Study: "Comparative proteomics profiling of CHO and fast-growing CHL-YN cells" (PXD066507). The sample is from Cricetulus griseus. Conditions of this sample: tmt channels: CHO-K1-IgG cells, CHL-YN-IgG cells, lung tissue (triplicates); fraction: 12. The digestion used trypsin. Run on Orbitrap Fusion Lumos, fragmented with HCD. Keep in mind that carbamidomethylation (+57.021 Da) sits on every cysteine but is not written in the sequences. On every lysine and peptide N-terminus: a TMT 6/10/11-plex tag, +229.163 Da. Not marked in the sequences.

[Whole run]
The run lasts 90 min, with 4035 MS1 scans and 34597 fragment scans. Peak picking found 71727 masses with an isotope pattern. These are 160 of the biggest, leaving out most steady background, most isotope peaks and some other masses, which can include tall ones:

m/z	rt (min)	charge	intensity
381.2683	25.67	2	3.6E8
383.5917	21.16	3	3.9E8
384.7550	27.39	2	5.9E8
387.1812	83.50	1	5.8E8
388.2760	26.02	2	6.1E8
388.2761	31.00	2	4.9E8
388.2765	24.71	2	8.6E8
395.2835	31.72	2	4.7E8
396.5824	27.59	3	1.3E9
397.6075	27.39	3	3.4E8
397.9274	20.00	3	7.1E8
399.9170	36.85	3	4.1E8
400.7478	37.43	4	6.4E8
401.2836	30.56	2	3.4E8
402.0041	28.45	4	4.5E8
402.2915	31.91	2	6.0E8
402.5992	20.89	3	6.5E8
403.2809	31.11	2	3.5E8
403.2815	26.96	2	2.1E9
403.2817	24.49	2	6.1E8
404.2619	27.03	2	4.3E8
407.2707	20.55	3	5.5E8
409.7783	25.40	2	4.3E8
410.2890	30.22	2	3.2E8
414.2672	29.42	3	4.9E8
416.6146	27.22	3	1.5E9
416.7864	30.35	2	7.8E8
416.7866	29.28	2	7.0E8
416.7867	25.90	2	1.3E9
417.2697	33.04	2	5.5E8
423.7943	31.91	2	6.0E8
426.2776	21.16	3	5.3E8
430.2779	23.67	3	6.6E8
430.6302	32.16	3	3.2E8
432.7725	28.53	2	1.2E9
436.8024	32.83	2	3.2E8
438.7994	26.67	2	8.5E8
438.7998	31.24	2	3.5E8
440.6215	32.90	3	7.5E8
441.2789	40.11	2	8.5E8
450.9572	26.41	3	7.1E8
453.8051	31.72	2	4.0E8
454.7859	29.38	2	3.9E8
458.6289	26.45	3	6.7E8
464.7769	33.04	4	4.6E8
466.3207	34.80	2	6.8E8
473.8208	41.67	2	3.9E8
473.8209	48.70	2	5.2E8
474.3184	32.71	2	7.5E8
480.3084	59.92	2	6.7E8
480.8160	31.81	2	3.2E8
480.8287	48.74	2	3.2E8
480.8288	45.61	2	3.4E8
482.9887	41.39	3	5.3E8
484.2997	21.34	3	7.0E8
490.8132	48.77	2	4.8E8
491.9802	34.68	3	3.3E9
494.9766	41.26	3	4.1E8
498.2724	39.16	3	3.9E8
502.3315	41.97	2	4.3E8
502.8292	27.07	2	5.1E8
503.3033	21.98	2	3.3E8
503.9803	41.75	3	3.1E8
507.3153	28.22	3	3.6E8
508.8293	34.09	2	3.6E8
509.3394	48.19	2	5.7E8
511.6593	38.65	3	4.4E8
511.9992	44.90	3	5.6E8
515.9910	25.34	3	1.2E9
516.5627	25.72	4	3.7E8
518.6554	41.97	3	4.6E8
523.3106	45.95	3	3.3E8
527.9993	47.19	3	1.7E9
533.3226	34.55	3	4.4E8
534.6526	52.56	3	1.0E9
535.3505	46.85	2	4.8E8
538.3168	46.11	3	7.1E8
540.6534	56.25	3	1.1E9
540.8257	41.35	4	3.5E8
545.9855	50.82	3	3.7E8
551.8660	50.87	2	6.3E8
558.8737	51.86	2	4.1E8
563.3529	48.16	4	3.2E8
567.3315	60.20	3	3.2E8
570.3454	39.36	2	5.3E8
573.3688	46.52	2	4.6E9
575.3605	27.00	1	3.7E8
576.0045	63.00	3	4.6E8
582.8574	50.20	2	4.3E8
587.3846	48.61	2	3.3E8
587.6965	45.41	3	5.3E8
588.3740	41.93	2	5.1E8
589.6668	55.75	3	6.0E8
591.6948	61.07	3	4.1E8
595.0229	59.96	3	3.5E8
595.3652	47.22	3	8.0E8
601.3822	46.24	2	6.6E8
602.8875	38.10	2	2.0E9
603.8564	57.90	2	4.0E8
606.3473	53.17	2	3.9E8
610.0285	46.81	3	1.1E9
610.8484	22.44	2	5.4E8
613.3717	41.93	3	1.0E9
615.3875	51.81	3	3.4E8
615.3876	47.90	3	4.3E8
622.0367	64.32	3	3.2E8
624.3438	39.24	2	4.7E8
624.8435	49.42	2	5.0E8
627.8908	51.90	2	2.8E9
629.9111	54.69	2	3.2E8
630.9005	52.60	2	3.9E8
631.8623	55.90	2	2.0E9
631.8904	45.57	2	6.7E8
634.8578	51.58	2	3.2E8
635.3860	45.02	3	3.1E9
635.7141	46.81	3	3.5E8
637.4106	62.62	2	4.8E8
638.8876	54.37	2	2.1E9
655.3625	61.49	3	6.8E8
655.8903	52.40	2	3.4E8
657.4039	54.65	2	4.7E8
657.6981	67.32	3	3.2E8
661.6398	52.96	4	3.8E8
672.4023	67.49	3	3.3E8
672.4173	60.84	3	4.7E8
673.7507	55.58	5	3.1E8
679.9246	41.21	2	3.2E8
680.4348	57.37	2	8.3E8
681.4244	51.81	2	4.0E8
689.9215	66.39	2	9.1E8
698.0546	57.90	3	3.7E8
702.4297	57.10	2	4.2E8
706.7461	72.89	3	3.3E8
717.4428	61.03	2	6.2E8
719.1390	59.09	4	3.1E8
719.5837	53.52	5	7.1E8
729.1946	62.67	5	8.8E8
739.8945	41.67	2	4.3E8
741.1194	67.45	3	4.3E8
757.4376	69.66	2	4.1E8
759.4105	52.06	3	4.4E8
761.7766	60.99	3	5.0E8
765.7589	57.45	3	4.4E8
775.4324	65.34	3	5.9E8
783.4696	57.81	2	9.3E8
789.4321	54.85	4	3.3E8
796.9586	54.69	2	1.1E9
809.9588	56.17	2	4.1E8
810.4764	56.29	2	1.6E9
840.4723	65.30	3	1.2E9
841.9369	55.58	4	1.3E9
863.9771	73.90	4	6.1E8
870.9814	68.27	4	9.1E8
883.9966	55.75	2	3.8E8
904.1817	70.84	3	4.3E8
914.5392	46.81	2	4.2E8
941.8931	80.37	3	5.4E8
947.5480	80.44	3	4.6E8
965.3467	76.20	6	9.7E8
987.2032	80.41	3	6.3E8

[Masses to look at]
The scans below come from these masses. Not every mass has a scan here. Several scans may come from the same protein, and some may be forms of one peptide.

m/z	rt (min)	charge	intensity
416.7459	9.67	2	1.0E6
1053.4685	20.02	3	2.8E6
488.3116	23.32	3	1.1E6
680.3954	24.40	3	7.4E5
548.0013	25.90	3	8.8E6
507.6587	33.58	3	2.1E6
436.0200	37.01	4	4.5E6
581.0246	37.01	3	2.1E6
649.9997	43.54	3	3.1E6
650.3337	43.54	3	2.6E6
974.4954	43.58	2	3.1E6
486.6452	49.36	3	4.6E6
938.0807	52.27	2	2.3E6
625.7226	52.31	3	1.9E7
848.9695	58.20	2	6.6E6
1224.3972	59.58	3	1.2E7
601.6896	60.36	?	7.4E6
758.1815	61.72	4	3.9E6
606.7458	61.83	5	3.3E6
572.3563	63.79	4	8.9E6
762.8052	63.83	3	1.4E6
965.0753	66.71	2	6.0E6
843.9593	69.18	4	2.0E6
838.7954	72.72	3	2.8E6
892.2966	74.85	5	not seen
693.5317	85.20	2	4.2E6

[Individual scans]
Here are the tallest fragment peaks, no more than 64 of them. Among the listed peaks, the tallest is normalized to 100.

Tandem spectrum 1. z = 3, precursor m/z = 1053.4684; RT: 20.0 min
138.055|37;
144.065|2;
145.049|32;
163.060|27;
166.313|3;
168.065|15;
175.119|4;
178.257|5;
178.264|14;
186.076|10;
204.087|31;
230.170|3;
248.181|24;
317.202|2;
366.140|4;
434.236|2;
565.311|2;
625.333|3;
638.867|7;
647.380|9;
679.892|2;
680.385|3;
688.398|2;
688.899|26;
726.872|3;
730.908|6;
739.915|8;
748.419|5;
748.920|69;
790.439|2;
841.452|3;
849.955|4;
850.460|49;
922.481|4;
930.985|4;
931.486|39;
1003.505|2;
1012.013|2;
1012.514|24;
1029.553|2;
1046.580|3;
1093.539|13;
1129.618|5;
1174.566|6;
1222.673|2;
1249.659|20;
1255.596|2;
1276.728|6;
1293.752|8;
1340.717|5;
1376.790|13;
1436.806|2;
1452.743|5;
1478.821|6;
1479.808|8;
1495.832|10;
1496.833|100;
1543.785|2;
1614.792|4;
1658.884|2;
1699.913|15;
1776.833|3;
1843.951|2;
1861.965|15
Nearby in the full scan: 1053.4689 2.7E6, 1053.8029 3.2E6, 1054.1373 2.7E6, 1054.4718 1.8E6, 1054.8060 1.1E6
Proposed sequence: unidentified

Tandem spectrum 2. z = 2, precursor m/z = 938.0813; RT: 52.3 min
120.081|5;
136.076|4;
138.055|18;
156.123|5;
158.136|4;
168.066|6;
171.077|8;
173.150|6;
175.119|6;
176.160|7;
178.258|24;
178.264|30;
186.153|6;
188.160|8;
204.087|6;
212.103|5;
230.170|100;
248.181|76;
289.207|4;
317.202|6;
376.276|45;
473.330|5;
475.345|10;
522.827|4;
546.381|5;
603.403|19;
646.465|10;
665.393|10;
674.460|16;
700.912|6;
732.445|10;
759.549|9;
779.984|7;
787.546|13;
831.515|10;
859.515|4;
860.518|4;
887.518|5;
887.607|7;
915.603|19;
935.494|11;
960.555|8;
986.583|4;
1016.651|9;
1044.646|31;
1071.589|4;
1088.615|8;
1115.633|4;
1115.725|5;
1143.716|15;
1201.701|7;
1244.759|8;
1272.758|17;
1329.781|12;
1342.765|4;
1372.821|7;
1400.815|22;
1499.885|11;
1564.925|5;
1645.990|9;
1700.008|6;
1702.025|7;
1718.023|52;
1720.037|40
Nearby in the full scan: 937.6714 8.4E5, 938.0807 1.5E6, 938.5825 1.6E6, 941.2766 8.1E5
Proposed sequence: SKLQEVEGAVK, 0.99
Protein: Centrosomal protein 20 (H671_1g2067, A0A061IK64)
Fragment matches: 376.276 is y1, 475.345 is y2, 546.381 is y3, 603.403 is y4, 732.445 is y5, 831.515 is y6, 960.555 is y7, 1088.615 is y8, 1201.701 is y9, 779.984 is y10++, 317.202 is b1, 674.460 is b2, 787.546 is b3, 915.603 is b4, 1044.646 is b5, 522.827 is b5++, 1143.716 is b6, 1272.758 is b7, 1329.781 is b8, 665.393 is b8++, 1400.815 is b9, 700.912 is b9++, 1499.885 is b10, 1071.589 is y8-NH3, 289.207 is a1, 646.465 is a2, 759.549 is a3, 887.607 is a4, 1016.651 is a5, 1115.725 is a6, 1244.759 is a7, 1372.821 is a9, 230.170 is whole tag

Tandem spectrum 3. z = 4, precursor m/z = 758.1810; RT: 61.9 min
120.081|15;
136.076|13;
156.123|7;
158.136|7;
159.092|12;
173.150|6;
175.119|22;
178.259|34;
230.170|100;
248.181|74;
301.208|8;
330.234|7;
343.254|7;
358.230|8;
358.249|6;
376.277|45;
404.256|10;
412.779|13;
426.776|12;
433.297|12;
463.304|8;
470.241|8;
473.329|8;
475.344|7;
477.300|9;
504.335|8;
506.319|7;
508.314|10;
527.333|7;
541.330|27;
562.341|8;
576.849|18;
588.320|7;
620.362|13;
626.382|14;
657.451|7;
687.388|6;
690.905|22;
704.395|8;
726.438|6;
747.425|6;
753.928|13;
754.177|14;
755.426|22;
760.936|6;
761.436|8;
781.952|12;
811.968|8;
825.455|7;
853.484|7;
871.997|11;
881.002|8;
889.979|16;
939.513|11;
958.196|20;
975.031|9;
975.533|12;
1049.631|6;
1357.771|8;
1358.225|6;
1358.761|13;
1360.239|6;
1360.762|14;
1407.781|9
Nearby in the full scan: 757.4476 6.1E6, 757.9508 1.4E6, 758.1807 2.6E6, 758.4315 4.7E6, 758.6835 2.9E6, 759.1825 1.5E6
Proposed sequence: QKHTQAVEELTEQLEQFKR, 0.99
Protein: Centrosomal protein 20 (H671_1g2067, A0A061IK64)
Fragment matches: 175.119 is y1, 404.256 is y4++, 1049.631 is y6, 1407.781 is y9, 704.395 is y9++, 760.936 is y10++, 825.455 is y11++, 889.979 is y12++, 939.513 is y13++, 975.031 is y14++, 358.230 is b1, 358.249 is b2++, 426.776 is b3++, 477.300 is b4++, 541.330 is b5++, 576.849 is b6++, 626.382 is b7++, 690.905 is b8++, 755.426 is b9++, 811.968 is b10++, 853.484 is b11-H2O++, 330.234 is a1, 753.928 is parent-NH3++++, 120.081 is F immonium, 230.170 is whole tag, 754.177 is parent-NH3++++ iso1, 761.436 is y10++ iso1, 975.533 is y14++ iso1

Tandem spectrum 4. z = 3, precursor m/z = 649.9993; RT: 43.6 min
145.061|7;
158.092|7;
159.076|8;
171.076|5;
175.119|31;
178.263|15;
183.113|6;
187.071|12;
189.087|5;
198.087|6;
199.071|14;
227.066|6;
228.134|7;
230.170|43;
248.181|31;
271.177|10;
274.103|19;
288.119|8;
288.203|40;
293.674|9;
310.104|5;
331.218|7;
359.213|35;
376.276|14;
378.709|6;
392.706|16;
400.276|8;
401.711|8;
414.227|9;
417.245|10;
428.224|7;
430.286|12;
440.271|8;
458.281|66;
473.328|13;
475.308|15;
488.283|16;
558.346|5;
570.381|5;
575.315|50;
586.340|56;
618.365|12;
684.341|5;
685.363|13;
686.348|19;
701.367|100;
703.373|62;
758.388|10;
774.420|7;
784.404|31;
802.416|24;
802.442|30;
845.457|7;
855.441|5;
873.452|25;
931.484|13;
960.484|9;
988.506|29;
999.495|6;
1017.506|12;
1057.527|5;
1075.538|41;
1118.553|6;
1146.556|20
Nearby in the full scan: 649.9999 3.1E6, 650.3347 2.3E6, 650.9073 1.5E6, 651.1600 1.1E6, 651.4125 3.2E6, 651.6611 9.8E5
Proposed sequence: EVQDTASGEVQSAELR, 0.99
Protein: Phostensin (Ppp1r18, G3HQQ2)
Fragment matches: 175.119 is y1, 288.203 is y2, 417.245 is y3, 488.283 is y4, 575.315 is y5, 703.373 is y6, 802.442 is y7, 931.484 is y8, 988.506 is y9, 1075.538 is y10, 359.213 is b1, 458.281 is b2, 586.340 is b3, 701.367 is b4, 802.416 is b5, 873.452 is b6, 960.484 is b7, 1017.506 is b8, 1146.556 is b9, 158.092 is y1-NH3, 271.177 is y2-NH3, 685.363 is y6-H2O, 686.348 is y6-NH3, 1057.527 is y10-H2O, 440.271 is b2-H2O, 684.341 is b4-NH3, 784.404 is b5-H2O, 855.441 is b6-H2O, 999.495 is b8-H2O, 331.218 is a1, 430.286 is a2, 558.346 is a3, 774.420 is a5, 845.457 is a6, 1118.553 is a9, 145.061 is internal-SG, 159.076 is internal-AS, 187.071 is internal-GE, 228.134 is internal-VQ, 274.103 is internal-SGE, 288.119 is internal-DTA, 230.170 is whole tag

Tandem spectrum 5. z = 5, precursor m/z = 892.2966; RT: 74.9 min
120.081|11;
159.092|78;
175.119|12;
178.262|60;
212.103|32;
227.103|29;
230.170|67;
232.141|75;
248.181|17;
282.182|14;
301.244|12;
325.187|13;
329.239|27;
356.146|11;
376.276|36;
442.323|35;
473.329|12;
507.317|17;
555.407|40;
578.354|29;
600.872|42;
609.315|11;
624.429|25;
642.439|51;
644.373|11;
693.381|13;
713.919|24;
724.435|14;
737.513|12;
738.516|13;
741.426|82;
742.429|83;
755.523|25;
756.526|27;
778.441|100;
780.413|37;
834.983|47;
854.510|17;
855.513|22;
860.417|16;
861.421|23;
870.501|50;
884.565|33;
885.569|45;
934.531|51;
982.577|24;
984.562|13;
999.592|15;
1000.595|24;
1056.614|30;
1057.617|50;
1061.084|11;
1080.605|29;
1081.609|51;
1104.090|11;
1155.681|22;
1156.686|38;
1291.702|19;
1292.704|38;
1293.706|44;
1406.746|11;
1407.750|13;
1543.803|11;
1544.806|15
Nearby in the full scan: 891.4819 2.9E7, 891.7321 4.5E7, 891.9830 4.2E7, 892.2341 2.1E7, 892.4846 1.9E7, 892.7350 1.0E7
Proposed sequence: no peptide assigned

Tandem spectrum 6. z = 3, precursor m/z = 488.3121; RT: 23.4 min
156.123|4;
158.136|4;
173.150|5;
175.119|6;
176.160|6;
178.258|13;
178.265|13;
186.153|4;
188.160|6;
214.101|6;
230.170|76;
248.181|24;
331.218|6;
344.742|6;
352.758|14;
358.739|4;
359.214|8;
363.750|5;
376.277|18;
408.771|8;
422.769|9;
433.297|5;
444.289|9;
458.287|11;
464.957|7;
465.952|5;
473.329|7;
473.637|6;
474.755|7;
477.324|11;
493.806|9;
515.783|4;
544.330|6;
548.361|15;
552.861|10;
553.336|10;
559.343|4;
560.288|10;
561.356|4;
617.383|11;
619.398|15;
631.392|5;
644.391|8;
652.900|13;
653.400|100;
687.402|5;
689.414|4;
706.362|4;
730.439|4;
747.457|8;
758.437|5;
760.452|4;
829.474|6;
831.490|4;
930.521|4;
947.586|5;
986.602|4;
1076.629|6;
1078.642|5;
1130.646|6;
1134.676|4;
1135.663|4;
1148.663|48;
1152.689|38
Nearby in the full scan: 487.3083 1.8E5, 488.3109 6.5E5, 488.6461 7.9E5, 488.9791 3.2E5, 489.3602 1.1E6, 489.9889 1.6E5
Proposed sequence: EKQAATK, 0.99
Protein: Centrosomal protein 20 (H671_1g2067, A0A061IK64)
Fragment matches: 376.277 is y1, 477.324 is y2, 548.361 is y3, 619.398 is y4, 747.457 is y5, 552.861 is y6++, 359.214 is b1, 358.739 is b2++, 422.769 is b3++, 458.287 is b4++, 986.602 is b5, 493.806 is b5++, 544.330 is b6++, 331.218 is a1, 230.170 is whole tag

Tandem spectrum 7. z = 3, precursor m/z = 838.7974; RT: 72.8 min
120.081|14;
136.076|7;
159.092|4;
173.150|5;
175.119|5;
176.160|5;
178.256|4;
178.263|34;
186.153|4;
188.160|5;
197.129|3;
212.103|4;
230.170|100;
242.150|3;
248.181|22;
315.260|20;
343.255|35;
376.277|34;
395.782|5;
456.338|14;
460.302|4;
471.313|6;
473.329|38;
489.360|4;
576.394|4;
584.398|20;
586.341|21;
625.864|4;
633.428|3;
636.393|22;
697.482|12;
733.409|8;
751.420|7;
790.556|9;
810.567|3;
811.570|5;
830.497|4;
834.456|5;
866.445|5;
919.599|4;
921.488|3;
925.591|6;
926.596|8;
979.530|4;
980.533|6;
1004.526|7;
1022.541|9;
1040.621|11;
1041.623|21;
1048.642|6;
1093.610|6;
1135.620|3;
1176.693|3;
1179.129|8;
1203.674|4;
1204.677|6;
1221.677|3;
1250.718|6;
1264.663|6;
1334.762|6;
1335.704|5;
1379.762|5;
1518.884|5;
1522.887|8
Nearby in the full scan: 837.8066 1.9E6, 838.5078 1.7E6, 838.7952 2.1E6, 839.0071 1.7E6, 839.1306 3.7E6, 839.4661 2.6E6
Proposed sequence: LQDFTSTLEAMEEGKK, 0.99
Protein: Centrosomal protein 20 (H671_1g2067, A0A061IK64)
Fragment matches: 376.277 is y1, 790.556 is y3, 395.782 is y3++, 919.599 is y4, 460.302 is y4++, 1048.642 is y5, 1250.718 is y7, 625.864 is y7++, 1379.762 is y8, 343.255 is b1, 471.313 is b2, 586.341 is b3, 733.409 is b4, 834.456 is b5, 921.488 is b6, 1022.541 is b7, 1135.620 is b8, 1264.663 is b9, 1335.704 is b10, 1004.526 is b7-H2O, 315.260 is a1, 120.081 is F immonium, 230.170 is whole tag
Likely co-fragmented peptide: IIQLLDDYPK [z=2] - 456.338 is b2, 473.329 is y2, 584.398 is b3, 636.393 is y3, 697.482 is b4, 751.420 is y4, 810.567 is b5, 866.445 is y5, 925.591 is b6, 979.530 is y6, 1040.621 is b7

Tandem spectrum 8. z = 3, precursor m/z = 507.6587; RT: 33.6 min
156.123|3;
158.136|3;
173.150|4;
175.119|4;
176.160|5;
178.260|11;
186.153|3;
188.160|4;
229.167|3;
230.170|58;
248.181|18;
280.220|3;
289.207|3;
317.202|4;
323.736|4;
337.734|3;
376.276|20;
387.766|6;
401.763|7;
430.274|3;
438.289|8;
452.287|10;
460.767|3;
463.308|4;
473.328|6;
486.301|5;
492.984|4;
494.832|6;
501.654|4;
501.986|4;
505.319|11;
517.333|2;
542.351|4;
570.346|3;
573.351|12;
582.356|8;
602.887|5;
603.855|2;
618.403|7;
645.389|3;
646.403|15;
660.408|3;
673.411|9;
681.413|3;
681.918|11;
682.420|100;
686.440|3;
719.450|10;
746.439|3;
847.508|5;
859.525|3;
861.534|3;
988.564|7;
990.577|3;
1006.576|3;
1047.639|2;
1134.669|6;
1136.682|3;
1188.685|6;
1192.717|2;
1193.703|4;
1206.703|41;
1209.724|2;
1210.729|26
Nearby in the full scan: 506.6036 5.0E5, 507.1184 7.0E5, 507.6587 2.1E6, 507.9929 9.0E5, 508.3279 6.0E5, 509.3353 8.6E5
Proposed sequence: SKQTLEK, 0.99
Protein: Centrosomal protein 20 (H671_1g2067, A0A061IK64)
Fragment matches: 376.276 is y1, 505.319 is y2, 618.403 is y3, 719.450 is y4, 847.508 is y5, 602.887 is y6++, 317.202 is b1, 337.734 is b2++, 401.763 is b3++, 452.287 is b4++, 573.351 is b6++, 289.207 is a1, 501.654 is parent-H2O+++, 501.986 is parent-NH3+++, 230.170 is whole tag

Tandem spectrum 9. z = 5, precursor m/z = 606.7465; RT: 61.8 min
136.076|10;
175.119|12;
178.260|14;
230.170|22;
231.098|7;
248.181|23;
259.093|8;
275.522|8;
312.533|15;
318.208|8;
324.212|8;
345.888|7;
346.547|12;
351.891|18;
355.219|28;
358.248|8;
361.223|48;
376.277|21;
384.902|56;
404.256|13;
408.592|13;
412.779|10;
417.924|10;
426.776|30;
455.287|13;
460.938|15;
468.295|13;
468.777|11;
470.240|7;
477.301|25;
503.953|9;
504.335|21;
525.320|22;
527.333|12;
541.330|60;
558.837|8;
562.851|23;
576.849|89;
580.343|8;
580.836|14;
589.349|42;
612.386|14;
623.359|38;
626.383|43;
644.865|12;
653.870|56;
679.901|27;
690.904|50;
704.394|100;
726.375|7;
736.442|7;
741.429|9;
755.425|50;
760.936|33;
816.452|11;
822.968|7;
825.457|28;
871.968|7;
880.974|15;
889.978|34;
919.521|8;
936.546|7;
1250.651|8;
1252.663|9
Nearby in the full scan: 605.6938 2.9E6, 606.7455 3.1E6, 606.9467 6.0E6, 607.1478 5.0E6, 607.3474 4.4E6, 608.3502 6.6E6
The same neutral mass as scan 3, at another charge and at about the same time. Shared peaks include that scan's b8++, b9++, y1, y4++, y9++, y10++, y11++ and y12++.
Proposed sequence: QKHTQAVEELTEQLEQFKR, 0.99
Protein: Centrosomal protein 20 (H671_1g2067, A0A061IK64)
Fragment matches: 175.119 is y1, 404.256 is y4++, 936.546 is y5, 468.777 is y5++, 525.320 is y6++, 589.349 is y7++, 653.870 is y8++, 704.394 is y9++, 760.936 is y10++, 825.457 is y11++, 889.978 is y12++, 358.248 is b2++, 426.776 is b3++, 477.301 is b4++, 541.330 is b5++, 361.223 is b5+++, 576.849 is b6++, 384.902 is b6+++, 626.383 is b7++, 417.924 is b7+++, 690.904 is b8++, 460.938 is b8+++, 755.425 is b9++, 503.953 is b9+++, 919.521 is y5-NH3, 580.343 is y7-H2O++, 580.836 is y7-NH3++, 644.865 is y8-H2O++, 816.452 is y11-H2O++, 880.974 is y12-H2O++, 468.295 is b4-H2O++, 231.098 is internal-TE, 259.093 is internal-EE, 230.170 is whole tag

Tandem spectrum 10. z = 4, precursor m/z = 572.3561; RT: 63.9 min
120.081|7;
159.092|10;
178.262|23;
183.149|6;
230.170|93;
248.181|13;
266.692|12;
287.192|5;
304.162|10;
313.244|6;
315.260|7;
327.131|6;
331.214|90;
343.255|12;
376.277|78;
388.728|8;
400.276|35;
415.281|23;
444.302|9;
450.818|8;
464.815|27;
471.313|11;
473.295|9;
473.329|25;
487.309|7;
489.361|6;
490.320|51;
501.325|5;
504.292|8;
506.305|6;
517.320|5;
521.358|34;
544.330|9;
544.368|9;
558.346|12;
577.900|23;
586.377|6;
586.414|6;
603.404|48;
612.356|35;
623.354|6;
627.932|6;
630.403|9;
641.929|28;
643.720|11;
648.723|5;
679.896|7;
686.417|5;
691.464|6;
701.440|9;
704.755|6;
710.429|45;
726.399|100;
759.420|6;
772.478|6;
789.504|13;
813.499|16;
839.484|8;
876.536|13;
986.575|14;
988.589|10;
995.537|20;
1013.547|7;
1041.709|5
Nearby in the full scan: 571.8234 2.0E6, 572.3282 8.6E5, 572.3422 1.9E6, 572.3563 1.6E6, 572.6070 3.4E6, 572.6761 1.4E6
Proposed sequence: LKEVLLQVEDERK, 0.99
Protein: Centrosomal protein 20 (H671_1g2067, A0A061IK64)
Fragment matches: 376.277 is y1, 266.692 is y2++, 331.214 is y3++, 388.728 is y4++, 623.354 is y8++, 679.896 is y9++, 648.723 is y12+++, 343.255 is b1, 415.281 is b3++, 464.815 is b4++, 1041.709 is b5, 521.358 is b5++, 577.900 is b6++, 641.929 is b7++, 691.464 is b8++, 813.499 is b10++, 759.420 is y4-NH3, 315.260 is a1, 586.377 is internal-KEV, 230.170 is whole tag
Likely co-fragmented peptide: GLPDNISSVLNK [z=3] - 400.276 is b2, 490.320 is y2, 603.404 is y3, 612.356 is b4, 726.399 is b5, 789.504 is y5, 839.484 is b6, 876.536 is y6, 1013.547 is b8

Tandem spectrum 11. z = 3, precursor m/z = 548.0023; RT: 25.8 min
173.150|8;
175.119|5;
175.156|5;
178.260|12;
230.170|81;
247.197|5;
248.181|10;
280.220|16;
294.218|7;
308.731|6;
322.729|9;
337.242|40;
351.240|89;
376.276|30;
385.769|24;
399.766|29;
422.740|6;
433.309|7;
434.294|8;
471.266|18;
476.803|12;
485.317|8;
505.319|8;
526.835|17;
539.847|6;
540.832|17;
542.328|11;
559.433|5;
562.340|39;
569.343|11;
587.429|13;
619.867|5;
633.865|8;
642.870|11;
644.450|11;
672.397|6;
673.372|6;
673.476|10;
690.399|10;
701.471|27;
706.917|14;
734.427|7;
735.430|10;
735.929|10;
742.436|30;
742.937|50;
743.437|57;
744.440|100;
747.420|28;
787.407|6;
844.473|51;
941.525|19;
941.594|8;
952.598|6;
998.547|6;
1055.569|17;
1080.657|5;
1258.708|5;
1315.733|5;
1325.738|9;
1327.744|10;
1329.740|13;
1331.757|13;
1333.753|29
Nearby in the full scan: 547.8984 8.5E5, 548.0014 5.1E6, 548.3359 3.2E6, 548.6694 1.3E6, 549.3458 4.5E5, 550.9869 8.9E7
Proposed sequence: KGGPPGQGEK, 0.99
Protein: Ribosome biogenesis regulatory protein (Rrs1, A0A8C2LF67)
Fragment matches: 376.276 is y1, 505.319 is y2, 562.340 is y3, 690.399 is y4, 747.420 is y5, 844.473 is y6, 422.740 is y6++, 941.525 is y7, 471.266 is y7++, 998.547 is y8, 1055.569 is y9, 587.429 is b1, 294.218 is b1++, 644.450 is b2, 322.729 is b2++, 701.471 is b3, 351.240 is b3++, 399.766 is b4++, 952.598 is b6, 476.803 is b6++, 1080.657 is b7, 540.832 is b7++, 569.343 is b8++, 633.865 is b9++, 673.372 is y4-NH3, 559.433 is a1, 673.476 is a3, 542.328 is parent-NH3+++, 230.170 is whole tag

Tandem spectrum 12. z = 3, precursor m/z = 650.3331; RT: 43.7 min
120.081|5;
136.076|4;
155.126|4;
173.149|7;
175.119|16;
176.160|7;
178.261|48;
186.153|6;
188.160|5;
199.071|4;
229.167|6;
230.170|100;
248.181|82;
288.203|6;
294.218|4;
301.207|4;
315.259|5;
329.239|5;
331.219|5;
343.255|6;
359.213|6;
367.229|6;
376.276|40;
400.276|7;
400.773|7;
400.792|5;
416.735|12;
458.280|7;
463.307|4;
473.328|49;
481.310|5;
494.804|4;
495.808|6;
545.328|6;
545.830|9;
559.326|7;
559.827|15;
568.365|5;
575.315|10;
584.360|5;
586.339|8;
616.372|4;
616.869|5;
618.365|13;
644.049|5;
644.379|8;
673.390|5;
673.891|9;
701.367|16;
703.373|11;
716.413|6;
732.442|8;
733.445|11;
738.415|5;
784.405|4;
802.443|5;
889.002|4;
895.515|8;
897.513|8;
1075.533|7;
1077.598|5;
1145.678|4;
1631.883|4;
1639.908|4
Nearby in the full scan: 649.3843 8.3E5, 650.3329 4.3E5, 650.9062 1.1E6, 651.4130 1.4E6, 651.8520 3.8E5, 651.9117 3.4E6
Proposed sequence: EVQDTASGEVQSAELR isolated at M+1, 0.90
Protein: Phostensin (Ppp1r18, G3HQQ2)
Fragment matches: 175.119 is y1, 288.203 is y2, 575.315 is y5, 703.373 is y6, 802.443 is y7, 1075.533 is y10, 359.213 is b1, 458.280 is b2, 586.339 is b3, 701.367 is b4, 784.405 is b5-H2O, 331.219 is a1, 230.170 is whole tag

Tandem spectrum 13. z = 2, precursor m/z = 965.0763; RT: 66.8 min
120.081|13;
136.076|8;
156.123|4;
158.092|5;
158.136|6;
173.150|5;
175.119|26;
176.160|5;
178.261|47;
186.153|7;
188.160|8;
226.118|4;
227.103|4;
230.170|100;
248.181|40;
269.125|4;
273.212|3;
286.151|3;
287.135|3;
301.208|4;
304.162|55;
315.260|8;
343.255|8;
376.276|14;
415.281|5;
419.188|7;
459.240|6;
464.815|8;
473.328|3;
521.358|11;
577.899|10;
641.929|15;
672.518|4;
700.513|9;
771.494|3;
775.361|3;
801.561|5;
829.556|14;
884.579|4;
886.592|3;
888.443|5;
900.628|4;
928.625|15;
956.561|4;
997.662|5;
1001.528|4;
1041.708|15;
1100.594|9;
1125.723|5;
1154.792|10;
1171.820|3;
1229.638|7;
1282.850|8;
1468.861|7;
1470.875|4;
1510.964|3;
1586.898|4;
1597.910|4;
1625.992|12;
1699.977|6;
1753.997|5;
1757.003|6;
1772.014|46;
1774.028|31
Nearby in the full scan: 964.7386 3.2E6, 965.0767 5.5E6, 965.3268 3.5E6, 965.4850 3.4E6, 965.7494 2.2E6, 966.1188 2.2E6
Relative to scan 10, the neutral mass is about 357.26 Da lighter. Shared peaks include that scan's b1, b5, b6++ and b7++.
Proposed sequence: LKEVLLQVEDER, 0.99
Protein: Centrosomal protein 20 (H671_1g2067, A0A061IK64)
Fragment matches: 175.119 is y1, 304.162 is y2, 419.188 is y3, 775.361 is y6, 888.443 is y7, 1001.528 is y8, 1100.594 is y9, 1229.638 is y10, 1586.898 is y11, 343.255 is b1, 700.513 is b2, 829.556 is b3, 928.625 is b4, 1041.708 is b5, 1154.792 is b6, 577.899 is b6++, 1282.850 is b7, 641.929 is b7++, 1510.964 is b9, 1625.992 is b10, 158.092 is y1-NH3, 286.151 is y2-H2O, 287.135 is y2-NH3, 315.260 is a1, 672.518 is a2, 801.561 is a3, 900.628 is a4, 956.561 is parent-NH3++, 230.170 is whole tag

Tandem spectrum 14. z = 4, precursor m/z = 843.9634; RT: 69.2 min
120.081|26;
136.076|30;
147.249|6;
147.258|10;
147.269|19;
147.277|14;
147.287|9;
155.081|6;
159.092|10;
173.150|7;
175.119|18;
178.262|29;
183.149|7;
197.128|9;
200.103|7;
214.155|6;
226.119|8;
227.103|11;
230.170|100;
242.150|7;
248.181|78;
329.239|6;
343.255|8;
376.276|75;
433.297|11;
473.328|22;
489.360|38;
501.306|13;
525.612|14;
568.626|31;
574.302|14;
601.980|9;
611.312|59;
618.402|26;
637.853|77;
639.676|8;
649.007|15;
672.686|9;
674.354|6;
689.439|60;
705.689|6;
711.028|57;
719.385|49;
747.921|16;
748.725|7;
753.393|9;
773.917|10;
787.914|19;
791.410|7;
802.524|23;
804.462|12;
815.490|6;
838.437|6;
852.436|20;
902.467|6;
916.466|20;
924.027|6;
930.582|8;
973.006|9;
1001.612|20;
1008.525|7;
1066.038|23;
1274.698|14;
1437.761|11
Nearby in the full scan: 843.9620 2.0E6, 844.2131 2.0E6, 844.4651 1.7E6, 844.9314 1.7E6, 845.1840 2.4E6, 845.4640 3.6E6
Proposed sequence: KLEGDASDYHEQIADLQAQIAELK, 0.99
Protein: Centrosomal protein 20 (H671_1g2067, A0A061IK64)
Fragment matches: 376.276 is y1, 489.360 is y2, 618.402 is y3, 689.439 is y4, 802.524 is y5, 930.582 is y6, 1001.612 is b5, 501.306 is b5++, 1274.698 is b8, 637.853 is b8++, 1437.761 is b9, 719.385 is b9++, 787.914 is b10++, 525.612 is b10+++, 852.436 is b11++, 568.626 is b11+++, 916.466 is b12++, 611.312 is b12+++, 973.006 is b13++, 649.007 is b13+++, 1008.525 is b14++, 672.686 is b14+++, 1066.038 is b15++, 711.028 is b15+++, 748.725 is b16+++, 791.410 is b17+++, 200.103 is internal-QA, 214.155 is internal-QI-CO, 242.150 is internal-QI, 136.076 is Y immonium, 230.170 is whole tag

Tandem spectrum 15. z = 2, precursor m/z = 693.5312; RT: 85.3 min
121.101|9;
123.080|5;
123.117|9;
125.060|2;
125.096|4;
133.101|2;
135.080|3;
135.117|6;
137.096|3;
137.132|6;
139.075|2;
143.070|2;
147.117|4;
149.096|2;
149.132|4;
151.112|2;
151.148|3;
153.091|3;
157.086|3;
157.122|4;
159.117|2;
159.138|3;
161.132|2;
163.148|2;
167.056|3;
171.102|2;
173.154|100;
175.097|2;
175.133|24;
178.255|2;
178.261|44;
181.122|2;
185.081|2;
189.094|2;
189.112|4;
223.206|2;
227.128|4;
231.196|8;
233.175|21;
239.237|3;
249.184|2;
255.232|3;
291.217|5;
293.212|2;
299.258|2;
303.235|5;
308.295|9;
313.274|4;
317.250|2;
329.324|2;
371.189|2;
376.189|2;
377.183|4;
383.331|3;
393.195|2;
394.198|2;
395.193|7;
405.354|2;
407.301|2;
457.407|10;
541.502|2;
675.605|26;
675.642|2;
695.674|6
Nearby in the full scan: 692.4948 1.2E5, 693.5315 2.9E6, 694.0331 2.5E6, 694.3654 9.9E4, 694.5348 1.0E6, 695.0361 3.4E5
Proposed sequence: not identified

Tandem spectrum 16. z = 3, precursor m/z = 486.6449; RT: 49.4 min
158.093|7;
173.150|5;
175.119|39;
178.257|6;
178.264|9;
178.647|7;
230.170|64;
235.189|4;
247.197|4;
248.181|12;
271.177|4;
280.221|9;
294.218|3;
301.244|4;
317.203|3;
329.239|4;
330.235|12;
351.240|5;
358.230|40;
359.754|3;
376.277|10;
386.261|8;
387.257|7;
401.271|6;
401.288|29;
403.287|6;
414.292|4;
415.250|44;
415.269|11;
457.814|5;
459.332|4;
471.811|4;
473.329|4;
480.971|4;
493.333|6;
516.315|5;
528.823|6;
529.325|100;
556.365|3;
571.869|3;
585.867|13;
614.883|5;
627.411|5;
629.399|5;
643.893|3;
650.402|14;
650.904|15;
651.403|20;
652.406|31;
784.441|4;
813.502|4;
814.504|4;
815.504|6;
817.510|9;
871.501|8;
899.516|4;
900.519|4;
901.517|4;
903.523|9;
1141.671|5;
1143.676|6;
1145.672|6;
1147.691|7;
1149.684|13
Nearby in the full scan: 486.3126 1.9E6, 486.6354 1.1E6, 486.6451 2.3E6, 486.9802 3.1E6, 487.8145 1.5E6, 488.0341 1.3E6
Proposed sequence: KNQLDLLR, 0.99
Protein: Ribosome biogenesis regulatory protein (Rrs1, A0A8C2LF67)
Fragment matches: 175.119 is y1, 401.288 is y3, 516.315 is y4, 629.399 is y5, 871.501 is y7, 294.218 is b1++, 351.240 is b2++, 415.269 is b3++, 471.811 is b4++, 529.325 is b5++, 585.867 is b6++, 158.093 is y1-NH3, 271.177 is y2-NH3, 480.971 is parent-NH3+++, 230.170 is whole tag

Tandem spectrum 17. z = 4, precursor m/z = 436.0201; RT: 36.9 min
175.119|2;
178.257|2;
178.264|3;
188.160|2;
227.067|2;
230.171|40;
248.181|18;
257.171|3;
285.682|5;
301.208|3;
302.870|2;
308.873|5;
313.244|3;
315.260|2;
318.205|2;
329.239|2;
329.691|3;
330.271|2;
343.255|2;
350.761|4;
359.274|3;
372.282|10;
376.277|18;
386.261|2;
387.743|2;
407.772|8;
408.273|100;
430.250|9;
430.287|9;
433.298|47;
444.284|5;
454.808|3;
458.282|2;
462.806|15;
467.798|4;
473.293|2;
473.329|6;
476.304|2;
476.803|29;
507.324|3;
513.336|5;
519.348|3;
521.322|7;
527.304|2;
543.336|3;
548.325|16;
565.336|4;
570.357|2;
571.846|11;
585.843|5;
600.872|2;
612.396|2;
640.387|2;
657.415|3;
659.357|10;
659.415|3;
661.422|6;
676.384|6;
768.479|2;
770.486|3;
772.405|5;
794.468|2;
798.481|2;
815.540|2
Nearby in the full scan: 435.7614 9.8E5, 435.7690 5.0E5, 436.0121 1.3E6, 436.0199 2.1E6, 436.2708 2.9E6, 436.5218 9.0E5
Proposed sequence: AELNDKVHK, 0.90
Protein: Centrosomal protein 20 (H671_1g2067, A0A061IK64)
Fragment matches: 376.277 is y1, 513.336 is y2, 257.171 is y2++, 301.208 is b1, 430.250 is b2, 543.336 is b3, 772.405 is b5, 565.336 is b6++, 230.171 is whole tag

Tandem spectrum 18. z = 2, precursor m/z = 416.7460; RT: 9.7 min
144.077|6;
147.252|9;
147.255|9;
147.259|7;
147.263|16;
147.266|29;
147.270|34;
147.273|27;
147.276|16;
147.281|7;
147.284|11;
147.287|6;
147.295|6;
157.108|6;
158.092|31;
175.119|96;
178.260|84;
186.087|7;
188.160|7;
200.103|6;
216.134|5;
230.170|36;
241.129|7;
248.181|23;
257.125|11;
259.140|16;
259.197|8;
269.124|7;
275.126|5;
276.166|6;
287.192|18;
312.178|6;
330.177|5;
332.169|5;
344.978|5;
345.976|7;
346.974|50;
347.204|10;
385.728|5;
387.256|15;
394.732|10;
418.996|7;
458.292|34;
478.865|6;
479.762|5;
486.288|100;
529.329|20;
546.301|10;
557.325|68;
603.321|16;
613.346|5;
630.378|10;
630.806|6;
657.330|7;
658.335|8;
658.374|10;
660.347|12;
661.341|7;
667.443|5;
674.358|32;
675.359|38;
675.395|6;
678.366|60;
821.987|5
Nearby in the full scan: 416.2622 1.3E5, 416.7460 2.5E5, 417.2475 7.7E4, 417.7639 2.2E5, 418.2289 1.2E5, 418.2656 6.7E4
Proposed sequence: GAAGATR, 0.85 / something unlisted, 0.15
Protein: Protein FAM171A2 (I79_011594, G3HLK4)
Fragment matches: 175.119 is y1, 276.166 is y2, 347.204 is y3, 546.301 is y6, 287.192 is b1, 486.288 is b4, 557.325 is b5, 658.374 is b6, 157.108 is y1-H2O, 158.092 is y1-NH3, 259.140 is y2-NH3, 330.177 is y3-NH3, 259.197 is a1, 458.292 is a4, 529.329 is a5, 630.378 is a6, 200.103 is internal-AAG, 230.170 is whole tag

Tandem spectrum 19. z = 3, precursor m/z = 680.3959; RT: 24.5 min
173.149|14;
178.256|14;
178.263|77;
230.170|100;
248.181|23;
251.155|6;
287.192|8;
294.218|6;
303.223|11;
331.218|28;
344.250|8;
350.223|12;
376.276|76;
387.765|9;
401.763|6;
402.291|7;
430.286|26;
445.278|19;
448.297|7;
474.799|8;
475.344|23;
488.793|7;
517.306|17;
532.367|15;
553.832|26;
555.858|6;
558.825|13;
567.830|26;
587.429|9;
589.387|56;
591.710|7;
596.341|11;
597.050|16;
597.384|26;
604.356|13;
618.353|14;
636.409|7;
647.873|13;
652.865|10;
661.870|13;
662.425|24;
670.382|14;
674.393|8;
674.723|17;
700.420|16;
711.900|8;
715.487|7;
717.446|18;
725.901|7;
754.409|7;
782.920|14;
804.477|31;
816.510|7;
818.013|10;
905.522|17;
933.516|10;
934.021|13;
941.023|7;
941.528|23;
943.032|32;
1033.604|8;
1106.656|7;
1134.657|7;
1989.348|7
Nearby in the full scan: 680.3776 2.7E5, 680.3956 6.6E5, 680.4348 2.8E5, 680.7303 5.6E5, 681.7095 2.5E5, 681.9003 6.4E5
Proposed sequence: KQSSSGTTSQGGVK, 0.99
Protein: Negative elongation factor E (Nelfe, A0A8C2MDK0)
Fragment matches: 376.276 is y1, 475.344 is y2, 532.367 is y3, 589.387 is y4, 717.446 is y5, 804.477 is y6, 905.522 is y7, 587.429 is b1, 294.218 is b1++, 715.487 is b2, 401.763 is b3++, 445.278 is b4++, 488.793 is b5++, 1033.604 is b6, 517.306 is b6++, 1134.657 is b7, 567.830 is b7++, 618.353 is b8++, 661.870 is b9++, 725.901 is b10++, 754.409 is b11++, 782.920 is b12++, 700.420 is y5-NH3, 558.825 is b7-H2O++, 652.865 is b9-H2O++, 1106.656 is a7, 674.393 is parent-H2O+++, 674.723 is parent-NH3+++, 230.170 is whole tag

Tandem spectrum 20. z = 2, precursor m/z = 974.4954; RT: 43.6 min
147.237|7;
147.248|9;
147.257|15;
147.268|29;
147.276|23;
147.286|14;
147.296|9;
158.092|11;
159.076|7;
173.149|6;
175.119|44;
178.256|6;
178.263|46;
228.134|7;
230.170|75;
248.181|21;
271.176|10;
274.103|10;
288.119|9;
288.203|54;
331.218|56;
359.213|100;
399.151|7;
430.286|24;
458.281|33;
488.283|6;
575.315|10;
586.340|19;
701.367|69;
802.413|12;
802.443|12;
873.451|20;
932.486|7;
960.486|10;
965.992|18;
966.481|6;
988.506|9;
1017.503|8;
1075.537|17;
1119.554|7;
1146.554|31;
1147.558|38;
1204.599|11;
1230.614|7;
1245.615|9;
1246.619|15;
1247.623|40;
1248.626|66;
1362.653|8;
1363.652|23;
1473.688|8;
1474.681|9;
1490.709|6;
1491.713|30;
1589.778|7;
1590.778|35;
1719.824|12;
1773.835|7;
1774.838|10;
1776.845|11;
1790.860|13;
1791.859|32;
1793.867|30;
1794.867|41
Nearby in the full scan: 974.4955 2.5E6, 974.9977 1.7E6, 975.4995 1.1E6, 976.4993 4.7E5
The same neutral mass as scan 4, in a different charge state and at about the same time. Shared peaks include scan 4's b9, y1, y2, y4, y5, y7, y9 and y10.
Proposed sequence: EVQDTASGEVQSAELR, 0.99
Protein: Phostensin (Ppp1r18, G3HQQ2)
Fragment matches: 175.119 is y1, 288.203 is y2, 488.283 is y4, 575.315 is y5, 802.443 is y7, 988.506 is y9, 1075.537 is y10, 1247.623 is y12, 1362.653 is y13, 1490.709 is y14, 1589.778 is y15, 359.213 is b1, 458.281 is b2, 586.340 is b3, 701.367 is b4, 802.413 is b5, 873.451 is b6, 960.486 is b7, 1017.503 is b8, 1146.554 is b9, 1245.615 is b10, 158.092 is y1-NH3, 271.176 is y2-NH3, 1473.688 is y14-NH3, 331.218 is a1, 430.286 is a2, 932.486 is a7, 159.076 is internal-AS, 228.134 is internal-VQ, 274.103 is internal-SGE, 288.119 is internal-DTA, 230.170 is whole tag, 1147.558 is b9 iso1, 1474.681 is y14-NH3 iso1

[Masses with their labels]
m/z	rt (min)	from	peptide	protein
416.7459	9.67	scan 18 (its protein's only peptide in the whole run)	GAAGATR	Protein FAM171A2 (G3HLK4) (rests on one peptide)
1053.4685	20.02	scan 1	unassigned	-
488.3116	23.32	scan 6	EKQAATK	Centrosomal protein 20 (A0A061IK64)
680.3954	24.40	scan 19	KQSSSGTTSQGGVK	Nelfe
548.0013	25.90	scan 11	KGGPPGQGEK	Rrs1
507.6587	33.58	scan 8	SKQTLEK	Centrosomal protein 20 (A0A061IK64)
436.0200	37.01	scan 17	AELNDKVHK	Centrosomal protein 20 (A0A061IK64)
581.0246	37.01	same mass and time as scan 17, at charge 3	AELNDKVHK	Centrosomal protein 20 (A0A061IK64)
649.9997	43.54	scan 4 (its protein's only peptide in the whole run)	EVQDTASGEVQSAELR	Ppp1r18 (rests on one peptide)
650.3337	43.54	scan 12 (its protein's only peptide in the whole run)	EVQDTASGEVQSAELR isolated at M+1	Ppp1r18 (rests on one peptide)
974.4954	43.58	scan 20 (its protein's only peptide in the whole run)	EVQDTASGEVQSAELR	Ppp1r18 (rests on one peptide)
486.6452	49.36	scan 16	KNQLDLLR	Rrs1
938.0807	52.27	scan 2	SKLQEVEGAVK	Centrosomal protein 20 (A0A061IK64)
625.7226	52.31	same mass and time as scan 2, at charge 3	SKLQEVEGAVK	Centrosomal protein 20 (A0A061IK64)
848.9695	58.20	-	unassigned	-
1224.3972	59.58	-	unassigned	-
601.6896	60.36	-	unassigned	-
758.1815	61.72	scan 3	QKHTQAVEELTEQLEQFKR	Centrosomal protein 20 (A0A061IK64)
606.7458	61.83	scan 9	QKHTQAVEELTEQLEQFKR	Centrosomal protein 20 (A0A061IK64)
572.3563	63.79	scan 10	LKEVLLQVEDERK	Centrosomal protein 20 (A0A061IK64)
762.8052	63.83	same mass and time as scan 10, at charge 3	LKEVLLQVEDERK	Centrosomal protein 20 (A0A061IK64)
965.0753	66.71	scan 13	LKEVLLQVEDER	Centrosomal protein 20 (A0A061IK64)
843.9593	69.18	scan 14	KLEGDASDYHEQIADLQAQIAELK	Centrosomal protein 20 (A0A061IK64)
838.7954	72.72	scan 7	LQDFTSTLEAMEEGKK	Centrosomal protein 20 (A0A061IK64)
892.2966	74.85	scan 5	unassigned	-
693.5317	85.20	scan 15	unassigned	-

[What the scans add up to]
- Scans 2, 3, 6, 7, 8, 9, 10, 13, 14 and 17: 9 peptides of Centrosomal protein 20 (H671_1g2067, A0A061IK64). These scans cover residues 1302-1325, 1442-1460, 1468-1474, 1519-1527, 1623-1638, 2042-2052, 2079-2085 and 2094-2106 of its 2224 residues.
- Scans 11 and 16: 2 peptides of Ribosome biogenesis regulatory protein (Rrs1, A0A8C2LF67). These scans cover residues 266-273 and 324-333 of its 365 residues.